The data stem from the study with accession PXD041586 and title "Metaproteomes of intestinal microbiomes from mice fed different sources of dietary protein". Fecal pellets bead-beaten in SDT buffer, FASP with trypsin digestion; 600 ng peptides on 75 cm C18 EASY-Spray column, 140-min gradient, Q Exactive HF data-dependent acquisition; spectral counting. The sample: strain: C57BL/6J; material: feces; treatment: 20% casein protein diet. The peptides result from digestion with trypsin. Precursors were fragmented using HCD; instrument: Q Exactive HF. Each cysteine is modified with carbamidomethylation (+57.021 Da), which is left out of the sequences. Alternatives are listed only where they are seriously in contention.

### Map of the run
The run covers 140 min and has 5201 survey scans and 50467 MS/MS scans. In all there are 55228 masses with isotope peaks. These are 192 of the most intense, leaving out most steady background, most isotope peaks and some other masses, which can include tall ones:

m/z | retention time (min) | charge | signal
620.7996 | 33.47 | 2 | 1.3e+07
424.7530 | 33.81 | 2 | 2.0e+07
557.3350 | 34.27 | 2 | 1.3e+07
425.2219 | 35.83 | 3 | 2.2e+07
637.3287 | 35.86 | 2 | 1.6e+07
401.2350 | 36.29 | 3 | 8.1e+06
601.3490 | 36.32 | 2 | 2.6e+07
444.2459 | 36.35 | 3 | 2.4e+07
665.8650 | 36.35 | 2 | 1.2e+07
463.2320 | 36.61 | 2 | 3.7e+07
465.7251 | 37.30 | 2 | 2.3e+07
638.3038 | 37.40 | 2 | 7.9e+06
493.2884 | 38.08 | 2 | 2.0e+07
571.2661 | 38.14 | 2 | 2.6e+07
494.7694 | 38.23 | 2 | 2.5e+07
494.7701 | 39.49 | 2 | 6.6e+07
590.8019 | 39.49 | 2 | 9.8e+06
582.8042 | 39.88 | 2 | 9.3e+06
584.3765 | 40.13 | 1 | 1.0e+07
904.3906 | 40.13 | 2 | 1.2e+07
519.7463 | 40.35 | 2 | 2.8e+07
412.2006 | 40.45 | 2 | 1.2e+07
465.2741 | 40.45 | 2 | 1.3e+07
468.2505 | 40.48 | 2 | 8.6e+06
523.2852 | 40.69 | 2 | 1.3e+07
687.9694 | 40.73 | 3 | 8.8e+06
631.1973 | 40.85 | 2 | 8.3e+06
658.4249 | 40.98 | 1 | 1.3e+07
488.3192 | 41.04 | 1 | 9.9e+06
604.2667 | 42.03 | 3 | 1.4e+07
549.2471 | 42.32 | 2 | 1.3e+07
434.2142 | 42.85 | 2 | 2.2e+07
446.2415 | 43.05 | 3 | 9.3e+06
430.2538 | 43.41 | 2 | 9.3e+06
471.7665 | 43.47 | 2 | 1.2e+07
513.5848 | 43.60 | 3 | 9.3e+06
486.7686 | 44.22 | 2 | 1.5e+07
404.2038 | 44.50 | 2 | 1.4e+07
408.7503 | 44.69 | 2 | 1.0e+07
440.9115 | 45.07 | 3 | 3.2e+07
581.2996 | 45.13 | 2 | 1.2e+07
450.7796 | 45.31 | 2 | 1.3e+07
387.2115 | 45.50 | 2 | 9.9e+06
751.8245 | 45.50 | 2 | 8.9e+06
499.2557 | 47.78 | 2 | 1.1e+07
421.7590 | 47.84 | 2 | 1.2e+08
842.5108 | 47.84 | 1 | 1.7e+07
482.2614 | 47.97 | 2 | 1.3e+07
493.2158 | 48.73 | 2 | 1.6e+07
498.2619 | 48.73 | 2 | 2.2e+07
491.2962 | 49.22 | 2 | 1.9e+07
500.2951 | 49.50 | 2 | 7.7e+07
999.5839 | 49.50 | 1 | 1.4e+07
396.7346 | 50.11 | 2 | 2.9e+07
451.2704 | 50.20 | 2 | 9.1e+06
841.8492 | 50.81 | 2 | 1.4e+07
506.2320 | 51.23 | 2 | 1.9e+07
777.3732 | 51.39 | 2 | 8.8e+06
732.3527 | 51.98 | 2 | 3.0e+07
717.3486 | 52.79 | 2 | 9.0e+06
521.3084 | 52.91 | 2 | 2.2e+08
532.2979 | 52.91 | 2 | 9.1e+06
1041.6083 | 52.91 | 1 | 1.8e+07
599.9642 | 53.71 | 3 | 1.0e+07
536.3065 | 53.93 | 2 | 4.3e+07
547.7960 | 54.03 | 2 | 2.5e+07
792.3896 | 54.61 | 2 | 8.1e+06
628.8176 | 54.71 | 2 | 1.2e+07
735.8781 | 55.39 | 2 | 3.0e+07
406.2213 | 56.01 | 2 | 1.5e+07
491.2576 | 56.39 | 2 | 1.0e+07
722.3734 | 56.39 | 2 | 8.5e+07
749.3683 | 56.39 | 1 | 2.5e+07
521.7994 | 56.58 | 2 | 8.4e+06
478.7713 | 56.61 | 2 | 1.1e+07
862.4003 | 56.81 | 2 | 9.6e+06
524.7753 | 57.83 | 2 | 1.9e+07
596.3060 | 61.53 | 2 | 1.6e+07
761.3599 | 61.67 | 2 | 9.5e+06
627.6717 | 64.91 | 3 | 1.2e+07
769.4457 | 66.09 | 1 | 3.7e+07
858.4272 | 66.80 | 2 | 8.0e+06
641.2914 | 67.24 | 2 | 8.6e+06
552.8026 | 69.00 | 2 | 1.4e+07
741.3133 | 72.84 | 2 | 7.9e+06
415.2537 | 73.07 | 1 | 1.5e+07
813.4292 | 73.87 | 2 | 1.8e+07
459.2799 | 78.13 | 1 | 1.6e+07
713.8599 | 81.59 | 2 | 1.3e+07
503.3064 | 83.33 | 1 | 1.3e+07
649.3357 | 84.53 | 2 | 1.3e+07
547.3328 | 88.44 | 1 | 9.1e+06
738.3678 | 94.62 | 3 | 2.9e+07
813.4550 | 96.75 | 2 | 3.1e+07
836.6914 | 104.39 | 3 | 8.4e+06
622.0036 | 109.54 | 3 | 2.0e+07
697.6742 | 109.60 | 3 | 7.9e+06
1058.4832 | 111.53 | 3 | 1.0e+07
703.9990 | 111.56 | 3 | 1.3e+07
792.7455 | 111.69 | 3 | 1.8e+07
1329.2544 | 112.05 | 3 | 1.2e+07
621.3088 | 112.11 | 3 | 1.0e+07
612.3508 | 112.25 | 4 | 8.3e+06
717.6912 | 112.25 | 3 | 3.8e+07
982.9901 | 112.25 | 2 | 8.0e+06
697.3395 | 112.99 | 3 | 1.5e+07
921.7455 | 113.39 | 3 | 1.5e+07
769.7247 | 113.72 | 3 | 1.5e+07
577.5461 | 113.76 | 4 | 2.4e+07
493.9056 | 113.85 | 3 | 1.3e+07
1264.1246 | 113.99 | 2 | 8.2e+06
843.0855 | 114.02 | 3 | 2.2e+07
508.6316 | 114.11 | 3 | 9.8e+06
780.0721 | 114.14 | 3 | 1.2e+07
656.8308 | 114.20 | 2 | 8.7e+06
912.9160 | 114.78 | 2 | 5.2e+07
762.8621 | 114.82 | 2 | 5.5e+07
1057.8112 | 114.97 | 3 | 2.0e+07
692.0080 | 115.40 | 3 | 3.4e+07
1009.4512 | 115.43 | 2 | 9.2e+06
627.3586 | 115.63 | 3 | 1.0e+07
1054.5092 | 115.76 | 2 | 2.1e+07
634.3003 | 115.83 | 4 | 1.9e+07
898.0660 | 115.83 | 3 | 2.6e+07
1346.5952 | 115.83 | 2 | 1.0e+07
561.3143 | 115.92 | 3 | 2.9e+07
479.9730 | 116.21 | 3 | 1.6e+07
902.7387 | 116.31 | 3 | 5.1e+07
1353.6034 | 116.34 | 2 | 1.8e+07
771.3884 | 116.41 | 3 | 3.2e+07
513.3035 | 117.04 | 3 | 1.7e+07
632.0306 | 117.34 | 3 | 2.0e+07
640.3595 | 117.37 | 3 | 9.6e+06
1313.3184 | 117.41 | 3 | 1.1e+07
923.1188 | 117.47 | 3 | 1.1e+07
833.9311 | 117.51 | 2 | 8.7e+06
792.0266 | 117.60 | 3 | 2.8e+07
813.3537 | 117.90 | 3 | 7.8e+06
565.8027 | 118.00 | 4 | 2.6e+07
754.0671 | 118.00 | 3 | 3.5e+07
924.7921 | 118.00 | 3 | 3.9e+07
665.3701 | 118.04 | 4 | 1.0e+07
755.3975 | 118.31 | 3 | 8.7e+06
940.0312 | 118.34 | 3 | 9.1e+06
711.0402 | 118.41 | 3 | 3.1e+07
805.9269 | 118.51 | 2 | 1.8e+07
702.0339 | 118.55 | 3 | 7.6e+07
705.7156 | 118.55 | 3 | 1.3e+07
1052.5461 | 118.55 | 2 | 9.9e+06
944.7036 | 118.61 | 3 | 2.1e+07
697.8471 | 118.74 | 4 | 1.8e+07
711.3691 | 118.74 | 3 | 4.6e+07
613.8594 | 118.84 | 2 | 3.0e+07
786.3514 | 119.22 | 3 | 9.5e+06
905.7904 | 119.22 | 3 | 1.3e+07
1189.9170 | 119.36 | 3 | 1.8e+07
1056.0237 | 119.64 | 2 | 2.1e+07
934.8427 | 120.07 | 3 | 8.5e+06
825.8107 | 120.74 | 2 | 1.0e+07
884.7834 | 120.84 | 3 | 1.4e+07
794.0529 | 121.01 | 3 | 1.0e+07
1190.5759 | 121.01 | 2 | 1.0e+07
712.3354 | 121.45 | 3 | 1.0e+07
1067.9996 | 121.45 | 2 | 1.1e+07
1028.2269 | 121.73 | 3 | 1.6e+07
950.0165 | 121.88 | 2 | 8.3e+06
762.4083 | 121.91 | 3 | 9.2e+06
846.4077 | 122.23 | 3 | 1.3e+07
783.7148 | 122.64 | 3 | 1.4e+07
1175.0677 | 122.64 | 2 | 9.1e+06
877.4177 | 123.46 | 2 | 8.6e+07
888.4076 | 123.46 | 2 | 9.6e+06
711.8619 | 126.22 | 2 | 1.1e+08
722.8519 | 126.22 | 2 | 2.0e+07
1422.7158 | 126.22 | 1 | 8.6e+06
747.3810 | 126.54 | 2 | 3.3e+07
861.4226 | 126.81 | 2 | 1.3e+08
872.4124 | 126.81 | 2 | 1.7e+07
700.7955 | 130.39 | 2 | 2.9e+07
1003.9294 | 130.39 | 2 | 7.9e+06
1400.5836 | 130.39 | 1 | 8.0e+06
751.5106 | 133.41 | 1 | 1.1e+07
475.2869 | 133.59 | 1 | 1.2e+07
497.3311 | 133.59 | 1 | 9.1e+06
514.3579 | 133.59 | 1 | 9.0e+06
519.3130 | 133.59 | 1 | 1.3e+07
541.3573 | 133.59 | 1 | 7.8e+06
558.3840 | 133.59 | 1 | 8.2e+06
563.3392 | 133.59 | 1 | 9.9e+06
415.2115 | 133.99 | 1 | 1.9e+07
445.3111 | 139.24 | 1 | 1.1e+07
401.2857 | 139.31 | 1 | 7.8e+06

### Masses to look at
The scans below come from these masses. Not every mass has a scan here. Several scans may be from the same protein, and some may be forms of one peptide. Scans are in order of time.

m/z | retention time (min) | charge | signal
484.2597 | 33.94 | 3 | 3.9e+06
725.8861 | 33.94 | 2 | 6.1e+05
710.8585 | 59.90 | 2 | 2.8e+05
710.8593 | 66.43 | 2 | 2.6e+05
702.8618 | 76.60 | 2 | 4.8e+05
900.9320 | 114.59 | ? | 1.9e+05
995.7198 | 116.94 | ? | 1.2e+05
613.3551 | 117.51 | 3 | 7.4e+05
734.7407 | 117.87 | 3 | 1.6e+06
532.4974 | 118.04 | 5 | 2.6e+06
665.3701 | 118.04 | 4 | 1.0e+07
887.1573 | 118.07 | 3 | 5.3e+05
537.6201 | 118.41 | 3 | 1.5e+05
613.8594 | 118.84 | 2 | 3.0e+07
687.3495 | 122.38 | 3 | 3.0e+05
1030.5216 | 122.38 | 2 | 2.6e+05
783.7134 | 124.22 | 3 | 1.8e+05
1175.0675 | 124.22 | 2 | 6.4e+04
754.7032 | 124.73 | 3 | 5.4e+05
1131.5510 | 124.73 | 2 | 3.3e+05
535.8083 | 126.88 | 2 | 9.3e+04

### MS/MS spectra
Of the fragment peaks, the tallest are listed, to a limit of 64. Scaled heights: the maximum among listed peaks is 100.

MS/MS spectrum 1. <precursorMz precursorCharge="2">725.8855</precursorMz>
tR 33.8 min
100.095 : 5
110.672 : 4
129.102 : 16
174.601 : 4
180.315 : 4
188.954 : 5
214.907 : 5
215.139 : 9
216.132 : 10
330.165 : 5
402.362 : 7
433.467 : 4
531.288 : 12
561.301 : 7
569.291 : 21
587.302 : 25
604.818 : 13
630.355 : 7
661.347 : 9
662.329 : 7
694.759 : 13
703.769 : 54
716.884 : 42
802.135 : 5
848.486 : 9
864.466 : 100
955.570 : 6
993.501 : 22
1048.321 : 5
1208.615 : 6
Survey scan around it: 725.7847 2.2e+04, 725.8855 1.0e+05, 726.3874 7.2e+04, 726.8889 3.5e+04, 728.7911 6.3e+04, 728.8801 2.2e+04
Top candidate: ELSKEPHVATSPR
Certainty: almost certain, 99%
Not ruled out: none in contention
Fragment assignments: y8 = 864.466, precursor-H2O++ = 716.884, b5 = 587.302, y9 = 993.501, b5-H2O = 569.291, y11++ = 604.818, y5 = 531.288, int SK = 216.132, a2 = 215.139, y10++ = 561.301, y6 = 630.355, b3 = 330.165

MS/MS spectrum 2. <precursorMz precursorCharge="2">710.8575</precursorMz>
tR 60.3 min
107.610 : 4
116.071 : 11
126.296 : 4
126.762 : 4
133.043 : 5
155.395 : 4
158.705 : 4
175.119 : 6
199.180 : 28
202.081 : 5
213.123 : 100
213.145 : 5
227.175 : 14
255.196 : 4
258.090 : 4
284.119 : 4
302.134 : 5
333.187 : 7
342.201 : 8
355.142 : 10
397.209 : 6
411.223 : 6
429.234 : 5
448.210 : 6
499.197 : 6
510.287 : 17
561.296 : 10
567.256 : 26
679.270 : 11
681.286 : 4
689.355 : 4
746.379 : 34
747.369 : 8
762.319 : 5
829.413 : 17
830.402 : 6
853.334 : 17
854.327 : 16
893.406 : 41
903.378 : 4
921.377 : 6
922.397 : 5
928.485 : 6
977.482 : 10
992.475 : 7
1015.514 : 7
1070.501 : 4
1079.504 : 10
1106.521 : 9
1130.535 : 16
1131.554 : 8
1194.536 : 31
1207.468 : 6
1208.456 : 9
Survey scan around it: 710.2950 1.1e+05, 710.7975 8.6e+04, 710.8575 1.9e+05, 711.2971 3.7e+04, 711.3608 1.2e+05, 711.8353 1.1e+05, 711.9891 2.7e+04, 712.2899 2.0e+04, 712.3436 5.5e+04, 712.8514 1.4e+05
Top candidate: ILDSVM[Oxidation]GQLDASR
Certainty: almost certain, 99%
Not ruled out: none in contention
Fragment assignments: y8 = 893.406, y7 = 746.379, y11 = 1194.536, a2 = 199.180, y8-CH4SO = 829.413, b5-H2O = 510.287, y11-CH4SO = 1130.535, b2 = 227.175, y10 = 1079.504, y5 = 561.296, b3 = 342.201, y9 = 992.475, y10-CH4SO = 1015.514, y3 = 333.187, y1 = 175.119, y4 = 448.210, b4-H2O = 411.223, y9-CH4SO = 928.485, b4 = 429.234, int DSV = 302.134, b10-H2O = 1070.501, y6 = 689.355

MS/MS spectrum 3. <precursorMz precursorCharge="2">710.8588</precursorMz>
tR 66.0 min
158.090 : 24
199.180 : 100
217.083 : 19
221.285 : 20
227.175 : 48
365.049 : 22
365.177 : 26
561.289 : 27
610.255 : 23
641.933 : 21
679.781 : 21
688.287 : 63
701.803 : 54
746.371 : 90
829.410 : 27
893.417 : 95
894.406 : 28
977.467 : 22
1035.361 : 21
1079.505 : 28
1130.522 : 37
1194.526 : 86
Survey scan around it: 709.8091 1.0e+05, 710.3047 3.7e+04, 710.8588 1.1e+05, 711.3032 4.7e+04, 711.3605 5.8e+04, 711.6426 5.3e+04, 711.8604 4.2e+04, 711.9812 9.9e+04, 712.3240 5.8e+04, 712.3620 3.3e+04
Same precursor as scan 2, but 6 min later. The peaks in common include scan 2's b2, y5, y7, y8, y10 and y11.
Top candidate: ILDSVM[Oxidation]GQLDASR
Certainty: highly likely, 90%
Not ruled out: none in contention
Fragment assignments: a2 = 199.180, y8 = 893.417, y7 = 746.371, y11 = 1194.526, b2 = 227.175, y10 = 1079.505, y5 = 561.289, y8-CH4SO = 829.410, y7-NH3++ = 365.177, y1-NH3 = 158.090

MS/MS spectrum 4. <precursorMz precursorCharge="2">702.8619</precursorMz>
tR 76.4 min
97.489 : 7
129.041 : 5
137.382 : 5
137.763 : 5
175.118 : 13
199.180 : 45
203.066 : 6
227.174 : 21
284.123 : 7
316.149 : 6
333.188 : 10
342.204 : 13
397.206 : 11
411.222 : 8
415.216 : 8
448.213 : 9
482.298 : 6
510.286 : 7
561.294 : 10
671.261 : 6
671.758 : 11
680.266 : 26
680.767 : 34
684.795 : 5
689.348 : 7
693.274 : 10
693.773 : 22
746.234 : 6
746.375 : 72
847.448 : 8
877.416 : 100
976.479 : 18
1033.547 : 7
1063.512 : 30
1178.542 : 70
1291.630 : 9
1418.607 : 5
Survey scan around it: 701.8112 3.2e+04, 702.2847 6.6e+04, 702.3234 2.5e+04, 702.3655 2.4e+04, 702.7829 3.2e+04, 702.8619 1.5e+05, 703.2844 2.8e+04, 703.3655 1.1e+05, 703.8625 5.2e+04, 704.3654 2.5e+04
Against scan 2, the neutral mass is about 15.99 Da lighter. The peaks in common include scan 2's b2, b3, y1, y3, y4, y5, y6 and y7. Moved by the same mass: scan 2's y8 to 877.416, y9 to 976.479, y10 to 1063.512, y11 to 1178.542.
Top candidate: ILDSVMGQLDASR
Certainty: almost certain, 99%
Not ruled out: none in contention
Fragment assignments: y8 = 877.416, y7 = 746.375, y11 = 1178.542, a2 = 199.180, y10 = 1063.512, b2 = 227.174, y9 = 976.479, b3 = 342.204, y1 = 175.118, y5 = 561.294, y3 = 333.188, y4 = 448.213, y12 = 1291.630, b4-H2O = 411.222, int LDSV = 415.216, y6 = 689.348, b5-H2O = 510.286, int LDS = 316.149, int DS = 203.066

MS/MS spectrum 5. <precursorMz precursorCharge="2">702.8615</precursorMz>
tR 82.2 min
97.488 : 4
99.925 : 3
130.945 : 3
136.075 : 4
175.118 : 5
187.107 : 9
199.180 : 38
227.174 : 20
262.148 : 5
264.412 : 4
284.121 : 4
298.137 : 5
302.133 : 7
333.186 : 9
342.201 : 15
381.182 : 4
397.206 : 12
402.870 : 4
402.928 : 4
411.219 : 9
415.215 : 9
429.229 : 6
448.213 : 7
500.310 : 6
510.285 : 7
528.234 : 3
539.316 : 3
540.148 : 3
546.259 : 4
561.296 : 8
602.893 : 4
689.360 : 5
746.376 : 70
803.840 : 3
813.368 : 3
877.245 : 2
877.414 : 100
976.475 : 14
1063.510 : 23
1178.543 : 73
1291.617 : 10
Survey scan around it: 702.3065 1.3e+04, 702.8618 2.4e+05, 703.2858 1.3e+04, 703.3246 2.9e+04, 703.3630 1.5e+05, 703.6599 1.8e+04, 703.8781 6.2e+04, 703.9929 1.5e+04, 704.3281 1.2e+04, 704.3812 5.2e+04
Same precursor as scan 4, but 6 min later. Recurring here: that scan's y5, y6, y7, y8, y9, y10, y11 and y12.
Top candidate: ILDSVMGQLDASR
Certainty: almost certain, 99%
Not ruled out: none in contention
Fragment assignments: y8 = 877.414, y11 = 1178.543, y7 = 746.376, a2 = 199.180, y10 = 1063.510, b2 = 227.174, b3 = 342.201, y9 = 976.475, y12 = 1291.617, int SV = 187.107, y3 = 333.186, int LDSV = 415.215, b4-H2O = 411.219, y5 = 561.296, y4 = 448.213, b5-H2O = 510.285, int DSV = 302.133, b4 = 429.229, y1 = 175.118, y6 = 689.360, y2 = 262.148, int DSV-H2O = 284.121

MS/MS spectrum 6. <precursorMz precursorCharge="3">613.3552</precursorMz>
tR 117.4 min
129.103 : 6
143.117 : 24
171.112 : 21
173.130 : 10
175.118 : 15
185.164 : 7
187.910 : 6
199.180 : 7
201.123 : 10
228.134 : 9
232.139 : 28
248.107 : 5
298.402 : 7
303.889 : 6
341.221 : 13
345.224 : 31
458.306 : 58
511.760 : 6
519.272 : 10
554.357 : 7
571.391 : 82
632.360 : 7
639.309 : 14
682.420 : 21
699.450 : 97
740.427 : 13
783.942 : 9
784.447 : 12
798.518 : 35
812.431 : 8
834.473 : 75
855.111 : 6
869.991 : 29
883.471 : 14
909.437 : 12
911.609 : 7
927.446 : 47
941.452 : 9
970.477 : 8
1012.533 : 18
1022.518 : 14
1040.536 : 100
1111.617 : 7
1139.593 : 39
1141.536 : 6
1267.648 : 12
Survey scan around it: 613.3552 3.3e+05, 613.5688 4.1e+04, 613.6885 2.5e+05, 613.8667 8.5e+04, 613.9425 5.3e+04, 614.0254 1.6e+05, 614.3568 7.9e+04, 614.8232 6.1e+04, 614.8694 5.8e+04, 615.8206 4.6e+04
Top candidate: VATSPRDEALVQLLLGR
Certainty: almost certain, 99%
Not ruled out: none in contention
Fragment assignments: b10 = 1040.536, y6 = 699.450, y5 = 571.391, y15++ = 834.473, y4 = 458.306, b9 = 927.446, b11 = 1139.593, y7 = 798.518, y3 = 345.224, y16++ = 869.991, y2 = 232.139, a2 = 143.117, b2 = 171.112, y6-NH3 = 682.420, a10 = 1012.533, y1 = 175.118, b10-H2O = 1022.518, y13++ = 740.427, b9-H2O = 909.437, b12 = 1267.648, y14++ isotope = 784.447, y14++ = 783.942, int VQ = 228.134, y8 = 911.609, b10-H2O++ = 511.760

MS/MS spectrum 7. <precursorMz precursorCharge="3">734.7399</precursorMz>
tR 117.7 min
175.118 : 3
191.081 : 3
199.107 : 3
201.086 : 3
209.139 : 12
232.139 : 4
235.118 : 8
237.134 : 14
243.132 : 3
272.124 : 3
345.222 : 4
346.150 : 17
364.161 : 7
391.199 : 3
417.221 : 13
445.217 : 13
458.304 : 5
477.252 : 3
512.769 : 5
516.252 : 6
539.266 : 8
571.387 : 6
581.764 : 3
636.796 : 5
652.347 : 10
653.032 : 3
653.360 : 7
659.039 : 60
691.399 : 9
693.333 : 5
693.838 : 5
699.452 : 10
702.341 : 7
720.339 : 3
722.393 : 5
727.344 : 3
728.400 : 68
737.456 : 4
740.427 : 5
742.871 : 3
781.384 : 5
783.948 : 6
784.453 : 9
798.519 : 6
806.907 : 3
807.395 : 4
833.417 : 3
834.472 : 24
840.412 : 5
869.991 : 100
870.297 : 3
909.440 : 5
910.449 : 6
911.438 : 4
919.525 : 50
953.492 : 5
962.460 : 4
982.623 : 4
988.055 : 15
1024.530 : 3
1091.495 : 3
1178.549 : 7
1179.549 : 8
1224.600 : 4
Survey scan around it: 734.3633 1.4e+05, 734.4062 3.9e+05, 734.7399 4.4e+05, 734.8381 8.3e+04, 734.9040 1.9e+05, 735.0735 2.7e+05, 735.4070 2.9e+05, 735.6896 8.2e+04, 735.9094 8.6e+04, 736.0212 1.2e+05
Top candidate: EPHVATSPRDEALVQLLLGR via the M+1 peak
Certainty: almost certain, 99%
Not ruled out: none in contention
Fragment assignments: y16++ = 869.991, precursor-H2O+++ = 728.400, y18+++ = 659.039, y17++ = 919.525, y15++ = 834.472, b3-H2O = 346.150, y18++ = 988.055, int HV = 237.134, b4-H2O = 445.217, int HV-CO = 209.139, y6 = 699.452, y14++ isotope = 784.453, int PH = 235.118, b13++ = 702.341, b3 = 364.161, b5-H2O = 516.252, y7 = 798.519, y14++ = 783.948, y5 = 571.387, b13-NH3++ = 693.838, b12-H2O++ = 636.796, y13++ = 740.427, b13-H2O++ = 693.333, y4 = 458.304, y9 = 982.623, b15-NH3++ = 807.395, y2 = 232.139, y3 = 345.222, b15-H2O++ = 806.907, y1 = 175.118, a2 = 199.107, int EA = 201.086, b14-H2O++ = 742.871

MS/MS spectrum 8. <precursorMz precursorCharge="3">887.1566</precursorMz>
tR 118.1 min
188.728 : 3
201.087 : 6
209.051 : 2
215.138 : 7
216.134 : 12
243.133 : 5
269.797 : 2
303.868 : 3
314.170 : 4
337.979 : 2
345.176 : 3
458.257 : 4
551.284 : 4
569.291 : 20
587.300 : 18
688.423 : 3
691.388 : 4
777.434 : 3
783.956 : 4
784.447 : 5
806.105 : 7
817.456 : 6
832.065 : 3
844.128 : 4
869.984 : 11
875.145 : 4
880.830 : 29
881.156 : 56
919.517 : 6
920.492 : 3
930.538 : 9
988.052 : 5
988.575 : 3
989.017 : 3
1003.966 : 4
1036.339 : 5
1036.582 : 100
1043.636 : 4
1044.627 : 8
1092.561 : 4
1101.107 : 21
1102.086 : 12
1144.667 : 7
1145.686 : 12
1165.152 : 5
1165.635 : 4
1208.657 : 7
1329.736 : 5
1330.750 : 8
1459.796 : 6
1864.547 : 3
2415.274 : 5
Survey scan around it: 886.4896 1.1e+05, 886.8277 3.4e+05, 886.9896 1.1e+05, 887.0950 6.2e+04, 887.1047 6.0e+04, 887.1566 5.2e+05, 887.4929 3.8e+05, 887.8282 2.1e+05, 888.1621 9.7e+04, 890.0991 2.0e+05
Top candidate: ELSKEPHVATSPRDEALVQLLLGR via the M+1 peak
Certainty: highly likely, 90%
Not ruled out: none in contention
Fragment assignments: y19++ = 1036.582, precursor-NH3+++ = 881.156, precursor-H2O+++ = 880.830, y20++ = 1101.107, b5-H2O = 569.291, b5 = 587.300, int SK = 216.134, y16++ = 869.984, y22++ = 1208.657, y22+++ = 806.105, a2 = 215.138, y17++ = 919.517, int EA = 201.087, y18++ = 988.052, y21++ = 1165.152, b2 = 243.133, y14++ = 783.956, int EAL = 314.170, b4 = 458.257, b10 = 1092.561, b8 = 920.492, int SKE = 345.176

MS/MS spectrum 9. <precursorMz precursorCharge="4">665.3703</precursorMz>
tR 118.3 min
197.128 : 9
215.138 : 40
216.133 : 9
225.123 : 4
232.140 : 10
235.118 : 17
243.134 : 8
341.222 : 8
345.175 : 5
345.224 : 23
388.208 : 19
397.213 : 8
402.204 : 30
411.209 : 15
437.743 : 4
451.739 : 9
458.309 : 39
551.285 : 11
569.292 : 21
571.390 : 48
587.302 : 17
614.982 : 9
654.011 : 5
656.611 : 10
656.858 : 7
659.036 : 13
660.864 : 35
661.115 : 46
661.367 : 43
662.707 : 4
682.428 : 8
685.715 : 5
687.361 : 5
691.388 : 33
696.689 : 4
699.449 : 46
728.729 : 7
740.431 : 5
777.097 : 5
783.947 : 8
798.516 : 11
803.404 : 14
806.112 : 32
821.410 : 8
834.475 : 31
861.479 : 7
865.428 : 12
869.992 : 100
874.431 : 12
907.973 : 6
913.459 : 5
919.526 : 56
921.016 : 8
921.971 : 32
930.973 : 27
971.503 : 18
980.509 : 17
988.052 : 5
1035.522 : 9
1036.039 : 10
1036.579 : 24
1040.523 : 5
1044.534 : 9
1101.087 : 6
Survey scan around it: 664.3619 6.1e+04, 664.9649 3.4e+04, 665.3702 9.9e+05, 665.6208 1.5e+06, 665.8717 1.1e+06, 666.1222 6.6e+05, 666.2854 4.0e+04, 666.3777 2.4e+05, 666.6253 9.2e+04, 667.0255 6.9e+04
Compared with scan 6, the neutral mass is about 820.41 Da heavier. The peaks in common include that scan's y4, y5, y6, y7, y13++, y14++, y15++ and y16++.
Top candidate: ELSKEPHVATSPRDEALVQLLLGR
Certainty: almost certain, 99%
Not ruled out: none in contention
Fragment assignments: y16++ = 869.992, y17++ = 919.526, y5 = 571.390, precursor-NH3++++ = 661.115, y6 = 699.449, precursor-NH3++++ isotope = 661.367, a2 = 215.138, y4 = 458.309, precursor-H2O++++ = 660.864, y19+++ = 691.388, b17-H2O++ = 921.971, y22+++ = 806.112, y15++ = 834.475, b7-H2O++ = 402.204, b17++ = 930.973, y19++ = 1036.579, y3 = 345.224, b5-H2O = 569.292, b18-H2O++ = 971.503, b5 = 587.302, b18++ = 980.509, int PH = 235.118, b7++ = 411.209, b7-H2O = 803.404, y18+++ = 659.036, b16-H2O++ = 865.428, b16++ = 874.431, y7 = 798.516, y2 = 232.140, b19-H2O++ = 1035.522, int SK = 216.133, b8-H2O++ = 451.739, b19++ = 1044.534, b2 = 243.134, y6-NH3 = 682.428, y14++ = 783.947, b7 = 821.410, y16-NH3++ = 861.479, b20++ = 1101.087, y21+++ = 777.097, int SKE = 345.175, b18+++ = 654.011, y18++ = 988.052, y13++ = 740.431, b19+++ = 696.689, b2-H2O = 225.123

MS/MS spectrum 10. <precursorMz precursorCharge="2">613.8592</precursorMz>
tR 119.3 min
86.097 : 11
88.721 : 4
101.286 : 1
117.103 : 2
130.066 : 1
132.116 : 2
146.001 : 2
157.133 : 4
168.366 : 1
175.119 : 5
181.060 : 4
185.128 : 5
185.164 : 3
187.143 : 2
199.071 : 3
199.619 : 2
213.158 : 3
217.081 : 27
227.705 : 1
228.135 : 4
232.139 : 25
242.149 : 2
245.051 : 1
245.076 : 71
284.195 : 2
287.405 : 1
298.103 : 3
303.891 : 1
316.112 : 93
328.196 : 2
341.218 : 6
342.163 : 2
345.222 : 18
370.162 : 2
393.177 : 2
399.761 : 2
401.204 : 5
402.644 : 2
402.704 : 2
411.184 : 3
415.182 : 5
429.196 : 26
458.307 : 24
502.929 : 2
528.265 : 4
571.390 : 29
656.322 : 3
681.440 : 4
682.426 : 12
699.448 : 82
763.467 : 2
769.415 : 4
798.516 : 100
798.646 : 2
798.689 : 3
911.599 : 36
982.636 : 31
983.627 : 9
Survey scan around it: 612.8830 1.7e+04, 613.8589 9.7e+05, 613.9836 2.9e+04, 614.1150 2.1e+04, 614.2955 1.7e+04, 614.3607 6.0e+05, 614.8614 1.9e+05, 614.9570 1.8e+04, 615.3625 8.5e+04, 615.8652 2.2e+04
Relative to scan 6, this peptide measures about 611.34 Da lighter. Shared peaks include scan 6's y1, y2, y3, y4, y5, y6, y7 and y8. Shifted by that mass: that scan's b9 to 316.112 (b3 here), b10 to 429.196 (b4 here), b11 to 528.265 (b5 here), b12 to 656.322 (b6 here).
Top candidate: DEALVQLLLGR
Certainty: almost certain, 99%
Not ruled out: none in contention
Fragment assignments: y7 = 798.516, b3 = 316.112, y6 = 699.448, b2 = 245.076, y8 = 911.599, y9 = 982.636, y5 = 571.390, a2 = 217.081, b4 = 429.196, y2 = 232.139, y4 = 458.307, y3 = 345.222, y6-NH3 = 682.426, immonium L/I = 86.097, int LVQ = 341.218, y1 = 175.119, a4 = 401.204, int AL = 185.128, int VQ = 228.135, b5 = 528.265, int AL-CO = 157.133, b3-H2O = 298.103, int LV = 213.158, b4-H2O = 411.184, int LV-CO = 185.164, b6 = 656.322, int ALV = 284.195, y7++ = 399.761, y3-NH3 = 328.196, int QL = 242.149

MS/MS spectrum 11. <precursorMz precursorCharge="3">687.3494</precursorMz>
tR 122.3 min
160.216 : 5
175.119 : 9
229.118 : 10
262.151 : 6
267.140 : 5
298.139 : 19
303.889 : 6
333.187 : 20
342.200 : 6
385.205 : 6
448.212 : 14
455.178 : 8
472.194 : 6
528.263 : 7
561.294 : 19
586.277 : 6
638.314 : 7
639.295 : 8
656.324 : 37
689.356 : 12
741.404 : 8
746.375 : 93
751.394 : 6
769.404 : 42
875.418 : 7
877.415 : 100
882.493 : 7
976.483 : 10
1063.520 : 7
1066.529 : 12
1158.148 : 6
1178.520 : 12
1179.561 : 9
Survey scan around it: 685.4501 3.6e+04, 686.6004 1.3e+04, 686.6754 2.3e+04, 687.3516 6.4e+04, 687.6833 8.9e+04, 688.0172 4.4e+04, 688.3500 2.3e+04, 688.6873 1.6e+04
Relative to scan 4, the neutral mass is about 655.32 Da heavier. Recurring here: that scan's y3, y4, y5, y6, y7, y8, y9 and y10. Moved by the same mass: that scan's b2 to 882.493 (b8 here).
Top candidate: QDLDLAILDSVMGQLDASR
Certainty: almost certain, 99%
Not ruled out: none in contention
Fragment assignments: y8 = 877.415, y7 = 746.375, b7 = 769.404, b6 = 656.324, y3 = 333.187, y5 = 561.294, y4 = 448.212, b10-H2O = 1066.529, y6 = 689.356, int DL = 229.118, y9 = 976.483, y1 = 175.119, b4-NH3 = 455.178, b6-NH3 = 639.295, b6-H2O = 638.314, y10 = 1063.520, b8 = 882.493, y2 = 262.151, int LDL = 342.200, b7-H2O = 751.394

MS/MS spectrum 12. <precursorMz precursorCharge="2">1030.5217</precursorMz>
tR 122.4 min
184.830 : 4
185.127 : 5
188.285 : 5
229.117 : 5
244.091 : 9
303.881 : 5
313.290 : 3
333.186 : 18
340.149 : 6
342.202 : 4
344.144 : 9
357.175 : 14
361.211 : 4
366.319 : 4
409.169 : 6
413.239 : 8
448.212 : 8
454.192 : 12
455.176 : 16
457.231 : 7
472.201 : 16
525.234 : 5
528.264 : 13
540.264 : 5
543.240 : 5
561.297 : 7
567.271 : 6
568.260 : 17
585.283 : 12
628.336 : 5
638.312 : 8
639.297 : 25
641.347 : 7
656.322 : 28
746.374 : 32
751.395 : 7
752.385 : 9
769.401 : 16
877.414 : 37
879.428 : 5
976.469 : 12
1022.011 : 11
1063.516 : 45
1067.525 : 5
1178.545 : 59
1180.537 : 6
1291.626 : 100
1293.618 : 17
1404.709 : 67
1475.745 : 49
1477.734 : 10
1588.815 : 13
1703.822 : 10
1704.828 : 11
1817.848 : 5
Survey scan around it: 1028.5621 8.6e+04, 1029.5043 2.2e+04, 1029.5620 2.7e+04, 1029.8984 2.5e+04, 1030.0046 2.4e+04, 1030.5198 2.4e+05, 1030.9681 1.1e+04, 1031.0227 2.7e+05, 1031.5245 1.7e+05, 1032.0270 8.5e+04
Same neutral mass as scan 11, in a different charge state and at about the same time. Recurring here: scan 11's b6, b7, y3, y4, y5, y7, y8 and y10.
Top candidate: QDLDLAILDSVMGQLDASR
Certainty: almost certain, 99%
Not ruled out: none in contention
Fragment assignments: y12 = 1291.626, y13 = 1404.709, y11 = 1178.545, y14 = 1475.745, y10 = 1063.516, y8 = 877.414, y7 = 746.374, b6 = 656.322, b6-NH3 = 639.297, y3 = 333.186, b5-NH3 = 568.260, b4 = 472.201, b4-NH3 = 455.176, b7 = 769.401, b3 = 357.175, y15 = 1588.815, b4-H2O = 454.192, b5 = 585.283, precursor-NH3++ = 1022.011, b2 = 244.091, b7-NH3 = 752.385, int DLD = 344.144, y4 = 448.212, b6-H2O = 638.312, int LDLA = 413.239, b7-H2O = 751.395, y5 = 561.297, b5-H2O = 567.271, b3-NH3 = 340.149, int DL = 229.117, int LA = 185.127, b10-NH3 = 1067.525, int LDL = 342.202

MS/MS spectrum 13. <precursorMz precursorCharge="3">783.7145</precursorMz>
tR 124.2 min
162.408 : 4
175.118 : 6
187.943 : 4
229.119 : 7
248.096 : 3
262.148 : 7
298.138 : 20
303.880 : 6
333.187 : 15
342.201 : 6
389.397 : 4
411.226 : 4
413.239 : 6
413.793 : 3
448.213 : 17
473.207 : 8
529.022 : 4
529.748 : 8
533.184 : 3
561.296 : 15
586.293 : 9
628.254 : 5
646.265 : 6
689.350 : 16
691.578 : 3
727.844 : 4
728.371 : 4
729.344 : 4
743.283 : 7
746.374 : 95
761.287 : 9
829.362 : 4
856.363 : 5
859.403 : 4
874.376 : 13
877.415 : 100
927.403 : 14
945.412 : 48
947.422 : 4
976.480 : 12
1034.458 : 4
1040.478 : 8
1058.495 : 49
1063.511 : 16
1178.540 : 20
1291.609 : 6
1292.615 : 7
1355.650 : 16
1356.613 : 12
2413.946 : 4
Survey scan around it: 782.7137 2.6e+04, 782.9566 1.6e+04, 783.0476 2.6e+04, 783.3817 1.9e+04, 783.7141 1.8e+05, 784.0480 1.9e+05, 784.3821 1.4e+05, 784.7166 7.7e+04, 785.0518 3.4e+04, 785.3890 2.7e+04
Against scan 12, this peptide measures about 289.09 Da heavier. Recurring here: scan 12's y3, y4, y5, y7, y8, y10 and y11. Moved by the same mass: that scan's b2 to 533.184 (b5 here), b3 to 646.265 (b6 here), b4 to 761.287 (b7 here), b5 to 874.376 (b8 here), b6 to 945.412 (b9 here).
Top candidate: SDSQDLDLAILDSVMGQLDASR
Certainty: almost certain, 99%
Not ruled out: none in contention
Fragment assignments: y8 = 877.415, y7 = 746.374, b10 = 1058.495, b9 = 945.412, y11 = 1178.540, y4 = 448.213, y6 = 689.350, y10 = 1063.511, y3 = 333.187, y5 = 561.296, b9-H2O = 927.403, b8 = 874.376, b13-NH3 = 1356.613, y9 = 976.480, b7 = 761.287, b10-H2O = 1040.478, int DL = 229.119, y2 = 262.148, b7-H2O = 743.283, int LDLA = 413.239, int LDL = 342.201, y1 = 175.118, b6 = 646.265, b8-H2O = 856.363, b6-H2O = 628.254, y8-H2O = 859.403, y7-NH3 = 729.344, y7-H2O = 728.371, b5 = 533.184

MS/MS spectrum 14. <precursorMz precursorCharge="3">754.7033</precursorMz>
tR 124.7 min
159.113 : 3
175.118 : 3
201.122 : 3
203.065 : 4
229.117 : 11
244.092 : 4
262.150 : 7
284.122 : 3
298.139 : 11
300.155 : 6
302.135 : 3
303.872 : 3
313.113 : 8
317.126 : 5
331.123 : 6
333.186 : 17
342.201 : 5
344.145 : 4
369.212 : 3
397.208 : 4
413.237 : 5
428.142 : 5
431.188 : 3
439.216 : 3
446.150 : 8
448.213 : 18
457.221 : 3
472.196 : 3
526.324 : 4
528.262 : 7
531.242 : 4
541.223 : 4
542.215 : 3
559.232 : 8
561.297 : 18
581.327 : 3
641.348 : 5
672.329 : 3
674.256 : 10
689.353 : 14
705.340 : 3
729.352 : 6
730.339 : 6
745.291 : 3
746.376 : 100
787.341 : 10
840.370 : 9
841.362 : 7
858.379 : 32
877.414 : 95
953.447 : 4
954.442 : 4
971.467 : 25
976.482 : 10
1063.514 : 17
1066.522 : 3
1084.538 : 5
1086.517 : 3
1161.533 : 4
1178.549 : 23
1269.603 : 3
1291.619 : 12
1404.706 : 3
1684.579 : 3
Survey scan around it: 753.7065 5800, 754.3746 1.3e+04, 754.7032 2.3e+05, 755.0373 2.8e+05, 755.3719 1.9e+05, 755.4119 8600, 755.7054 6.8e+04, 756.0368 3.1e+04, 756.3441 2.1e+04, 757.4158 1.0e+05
Compared with scan 13, the neutral mass is about 87.03 Da lighter. Recurring here: scan 13's y4, y5, y6, y7, y8, y9, y10 and y11. Moved by the same mass: that scan's b5 to 446.150 (b4 here), b6 to 559.232 (b5 here), b7 to 674.256 (b6 here), b8 to 787.341 (b7 here), b9 to 858.379 (b8 here).
Top candidate: DSQDLDLAILDSVMGQLDASR
Certainty: almost certain, 99%
Not ruled out: none in contention
Fragment assignments: y7 = 746.376, y8 = 877.414, b8 = 858.379, b9 = 971.467, y11 = 1178.549, y5 = 561.297, y4 = 448.213, y10 = 1063.514, y3 = 333.186, y6 = 689.353, y12 = 1291.619, int DL = 229.117, b6 = 674.256, y9 = 976.482, b7 = 787.341, b8-H2O = 840.370, b4 = 446.150, b3-H2O = 313.113, b5 = 559.232, y2 = 262.150, y7-NH3 = 729.352, b3 = 331.123, int DLA = 300.155, int LDL = 342.201, int LDLA = 413.237, b10 = 1084.538, int MGQ = 317.126, b4-H2O = 428.142, b5-H2O = 541.223, b9-NH3 = 954.442, int DLD = 344.145, int QD = 244.092, a5 = 531.242, b2 = 203.065, b9-H2O = 953.447, y13 = 1404.706, int DL-CO = 201.122, int DSV = 302.135, y4-NH3 = 431.188, y6-NH3 = 672.329, y1 = 175.118, int DSV-H2O = 284.122

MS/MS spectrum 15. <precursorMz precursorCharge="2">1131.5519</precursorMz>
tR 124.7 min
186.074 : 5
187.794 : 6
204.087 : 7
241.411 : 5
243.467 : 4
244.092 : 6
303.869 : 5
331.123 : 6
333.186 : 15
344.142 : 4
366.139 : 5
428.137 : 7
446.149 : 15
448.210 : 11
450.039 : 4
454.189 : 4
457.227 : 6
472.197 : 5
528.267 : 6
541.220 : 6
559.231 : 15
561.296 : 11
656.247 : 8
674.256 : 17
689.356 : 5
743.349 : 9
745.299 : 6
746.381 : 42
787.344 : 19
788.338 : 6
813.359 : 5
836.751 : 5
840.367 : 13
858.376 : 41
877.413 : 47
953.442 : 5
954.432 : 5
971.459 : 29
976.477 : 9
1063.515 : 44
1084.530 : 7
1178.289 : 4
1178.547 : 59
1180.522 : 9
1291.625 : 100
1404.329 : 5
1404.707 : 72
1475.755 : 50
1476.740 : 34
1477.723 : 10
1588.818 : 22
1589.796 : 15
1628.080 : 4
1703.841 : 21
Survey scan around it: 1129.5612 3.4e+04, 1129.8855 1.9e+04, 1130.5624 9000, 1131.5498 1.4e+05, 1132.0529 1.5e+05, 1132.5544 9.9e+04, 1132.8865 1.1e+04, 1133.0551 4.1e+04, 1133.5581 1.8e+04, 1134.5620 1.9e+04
Same neutral mass as scan 14, at another charge and at about the same time. Shared peaks include that scan's y6, y7, y8, y9, y10, y11, y12 and y13.
Top candidate: DSQDLDLAILDSVMGQLDASR
Certainty: almost certain, 99%
Not ruled out: none in contention
Fragment assignments: y12 = 1291.625, y13 = 1404.707, y11 = 1178.547, y14 = 1475.755, y8 = 877.413, y10 = 1063.515, y7 = 746.381, b8 = 858.376, b9 = 971.459, y15 = 1588.818, y16 = 1703.841, b7 = 787.344, b6 = 674.256, b5 = 559.231, b4 = 446.149, y3 = 333.186, b8-H2O = 840.367, y5 = 561.296, y4 = 448.210, y9 = 976.477, b6-H2O = 656.247, b10 = 1084.530, b4-H2O = 428.137, b3 = 331.123, int DLDL = 457.227, b5-H2O = 541.220, int QD = 244.092, b9-H2O = 953.442, b9-NH3 = 954.432, int QDLD = 472.197, y6 = 689.356, int DLD = 344.142

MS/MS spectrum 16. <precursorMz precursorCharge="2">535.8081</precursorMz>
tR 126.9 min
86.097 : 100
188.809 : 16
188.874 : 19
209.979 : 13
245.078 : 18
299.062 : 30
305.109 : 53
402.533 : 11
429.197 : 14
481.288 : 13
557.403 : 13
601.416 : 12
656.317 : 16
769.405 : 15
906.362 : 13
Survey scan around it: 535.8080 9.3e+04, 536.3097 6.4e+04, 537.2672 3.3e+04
Against scan 10, this peptide measures about 156.10 Da lighter. The peaks in common include scan 10's b2, b4 and b6.
Top candidate: DEALVQLLLG
Certainty: more likely than not, 75%
Not ruled out: something unlisted - less likely, 25%
Fragment assignments: immonium L/I = 86.097, b2 = 245.078, b6 = 656.317, b7 = 769.405, b4 = 429.197

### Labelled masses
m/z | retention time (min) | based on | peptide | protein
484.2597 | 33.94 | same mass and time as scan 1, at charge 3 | ELSKEPHVATSPR | Naaladl1
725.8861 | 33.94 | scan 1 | ELSKEPHVATSPR | Naaladl1
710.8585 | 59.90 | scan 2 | ILDSVM[Oxidation]GQLDASR | Naaladl1
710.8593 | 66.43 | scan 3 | ILDSVM[Oxidation]GQLDASR | Naaladl1
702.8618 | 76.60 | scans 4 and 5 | ILDSVMGQLDASR | Naaladl1
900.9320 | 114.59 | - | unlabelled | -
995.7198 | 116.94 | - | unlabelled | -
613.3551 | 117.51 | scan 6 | VATSPRDEALVQLLLGR | Naaladl1
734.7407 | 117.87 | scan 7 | EPHVATSPRDEALVQLLLGR via the M+1 peak | Naaladl1
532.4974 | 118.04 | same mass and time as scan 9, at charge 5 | ELSKEPHVATSPRDEALVQLLLGR | Naaladl1
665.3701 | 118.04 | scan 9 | ELSKEPHVATSPRDEALVQLLLGR | Naaladl1
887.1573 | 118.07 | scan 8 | ELSKEPHVATSPRDEALVQLLLGR via the M+1 peak | Naaladl1
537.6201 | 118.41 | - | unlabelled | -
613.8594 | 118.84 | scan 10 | DEALVQLLLGR | Naaladl1
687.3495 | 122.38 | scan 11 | QDLDLAILDSVMGQLDASR | Naaladl1
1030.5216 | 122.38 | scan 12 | QDLDLAILDSVMGQLDASR | Naaladl1
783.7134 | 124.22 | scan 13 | SDSQDLDLAILDSVMGQLDASR | Naaladl1
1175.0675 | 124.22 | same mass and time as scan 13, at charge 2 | SDSQDLDLAILDSVMGQLDASR | Naaladl1
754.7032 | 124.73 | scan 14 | DSQDLDLAILDSVMGQLDASR | Naaladl1
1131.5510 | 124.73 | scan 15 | DSQDLDLAILDSVMGQLDASR | Naaladl1
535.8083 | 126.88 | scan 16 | DEALVQLLLG (uncertain) | Naaladl1, if the peptide is right

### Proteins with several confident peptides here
- Scans 1, 2, 3, 4, 5, 6, 7, 8, 9, 10, 11, 12, 13, 14 and 15: 9 peptides of Aminopeptidase NAALADL1 (Naaladl1, Q7M758, Mus musculus). These scans cover residues 40-61 and 68-91 of its 745 residues. Scan 16 may belong here too.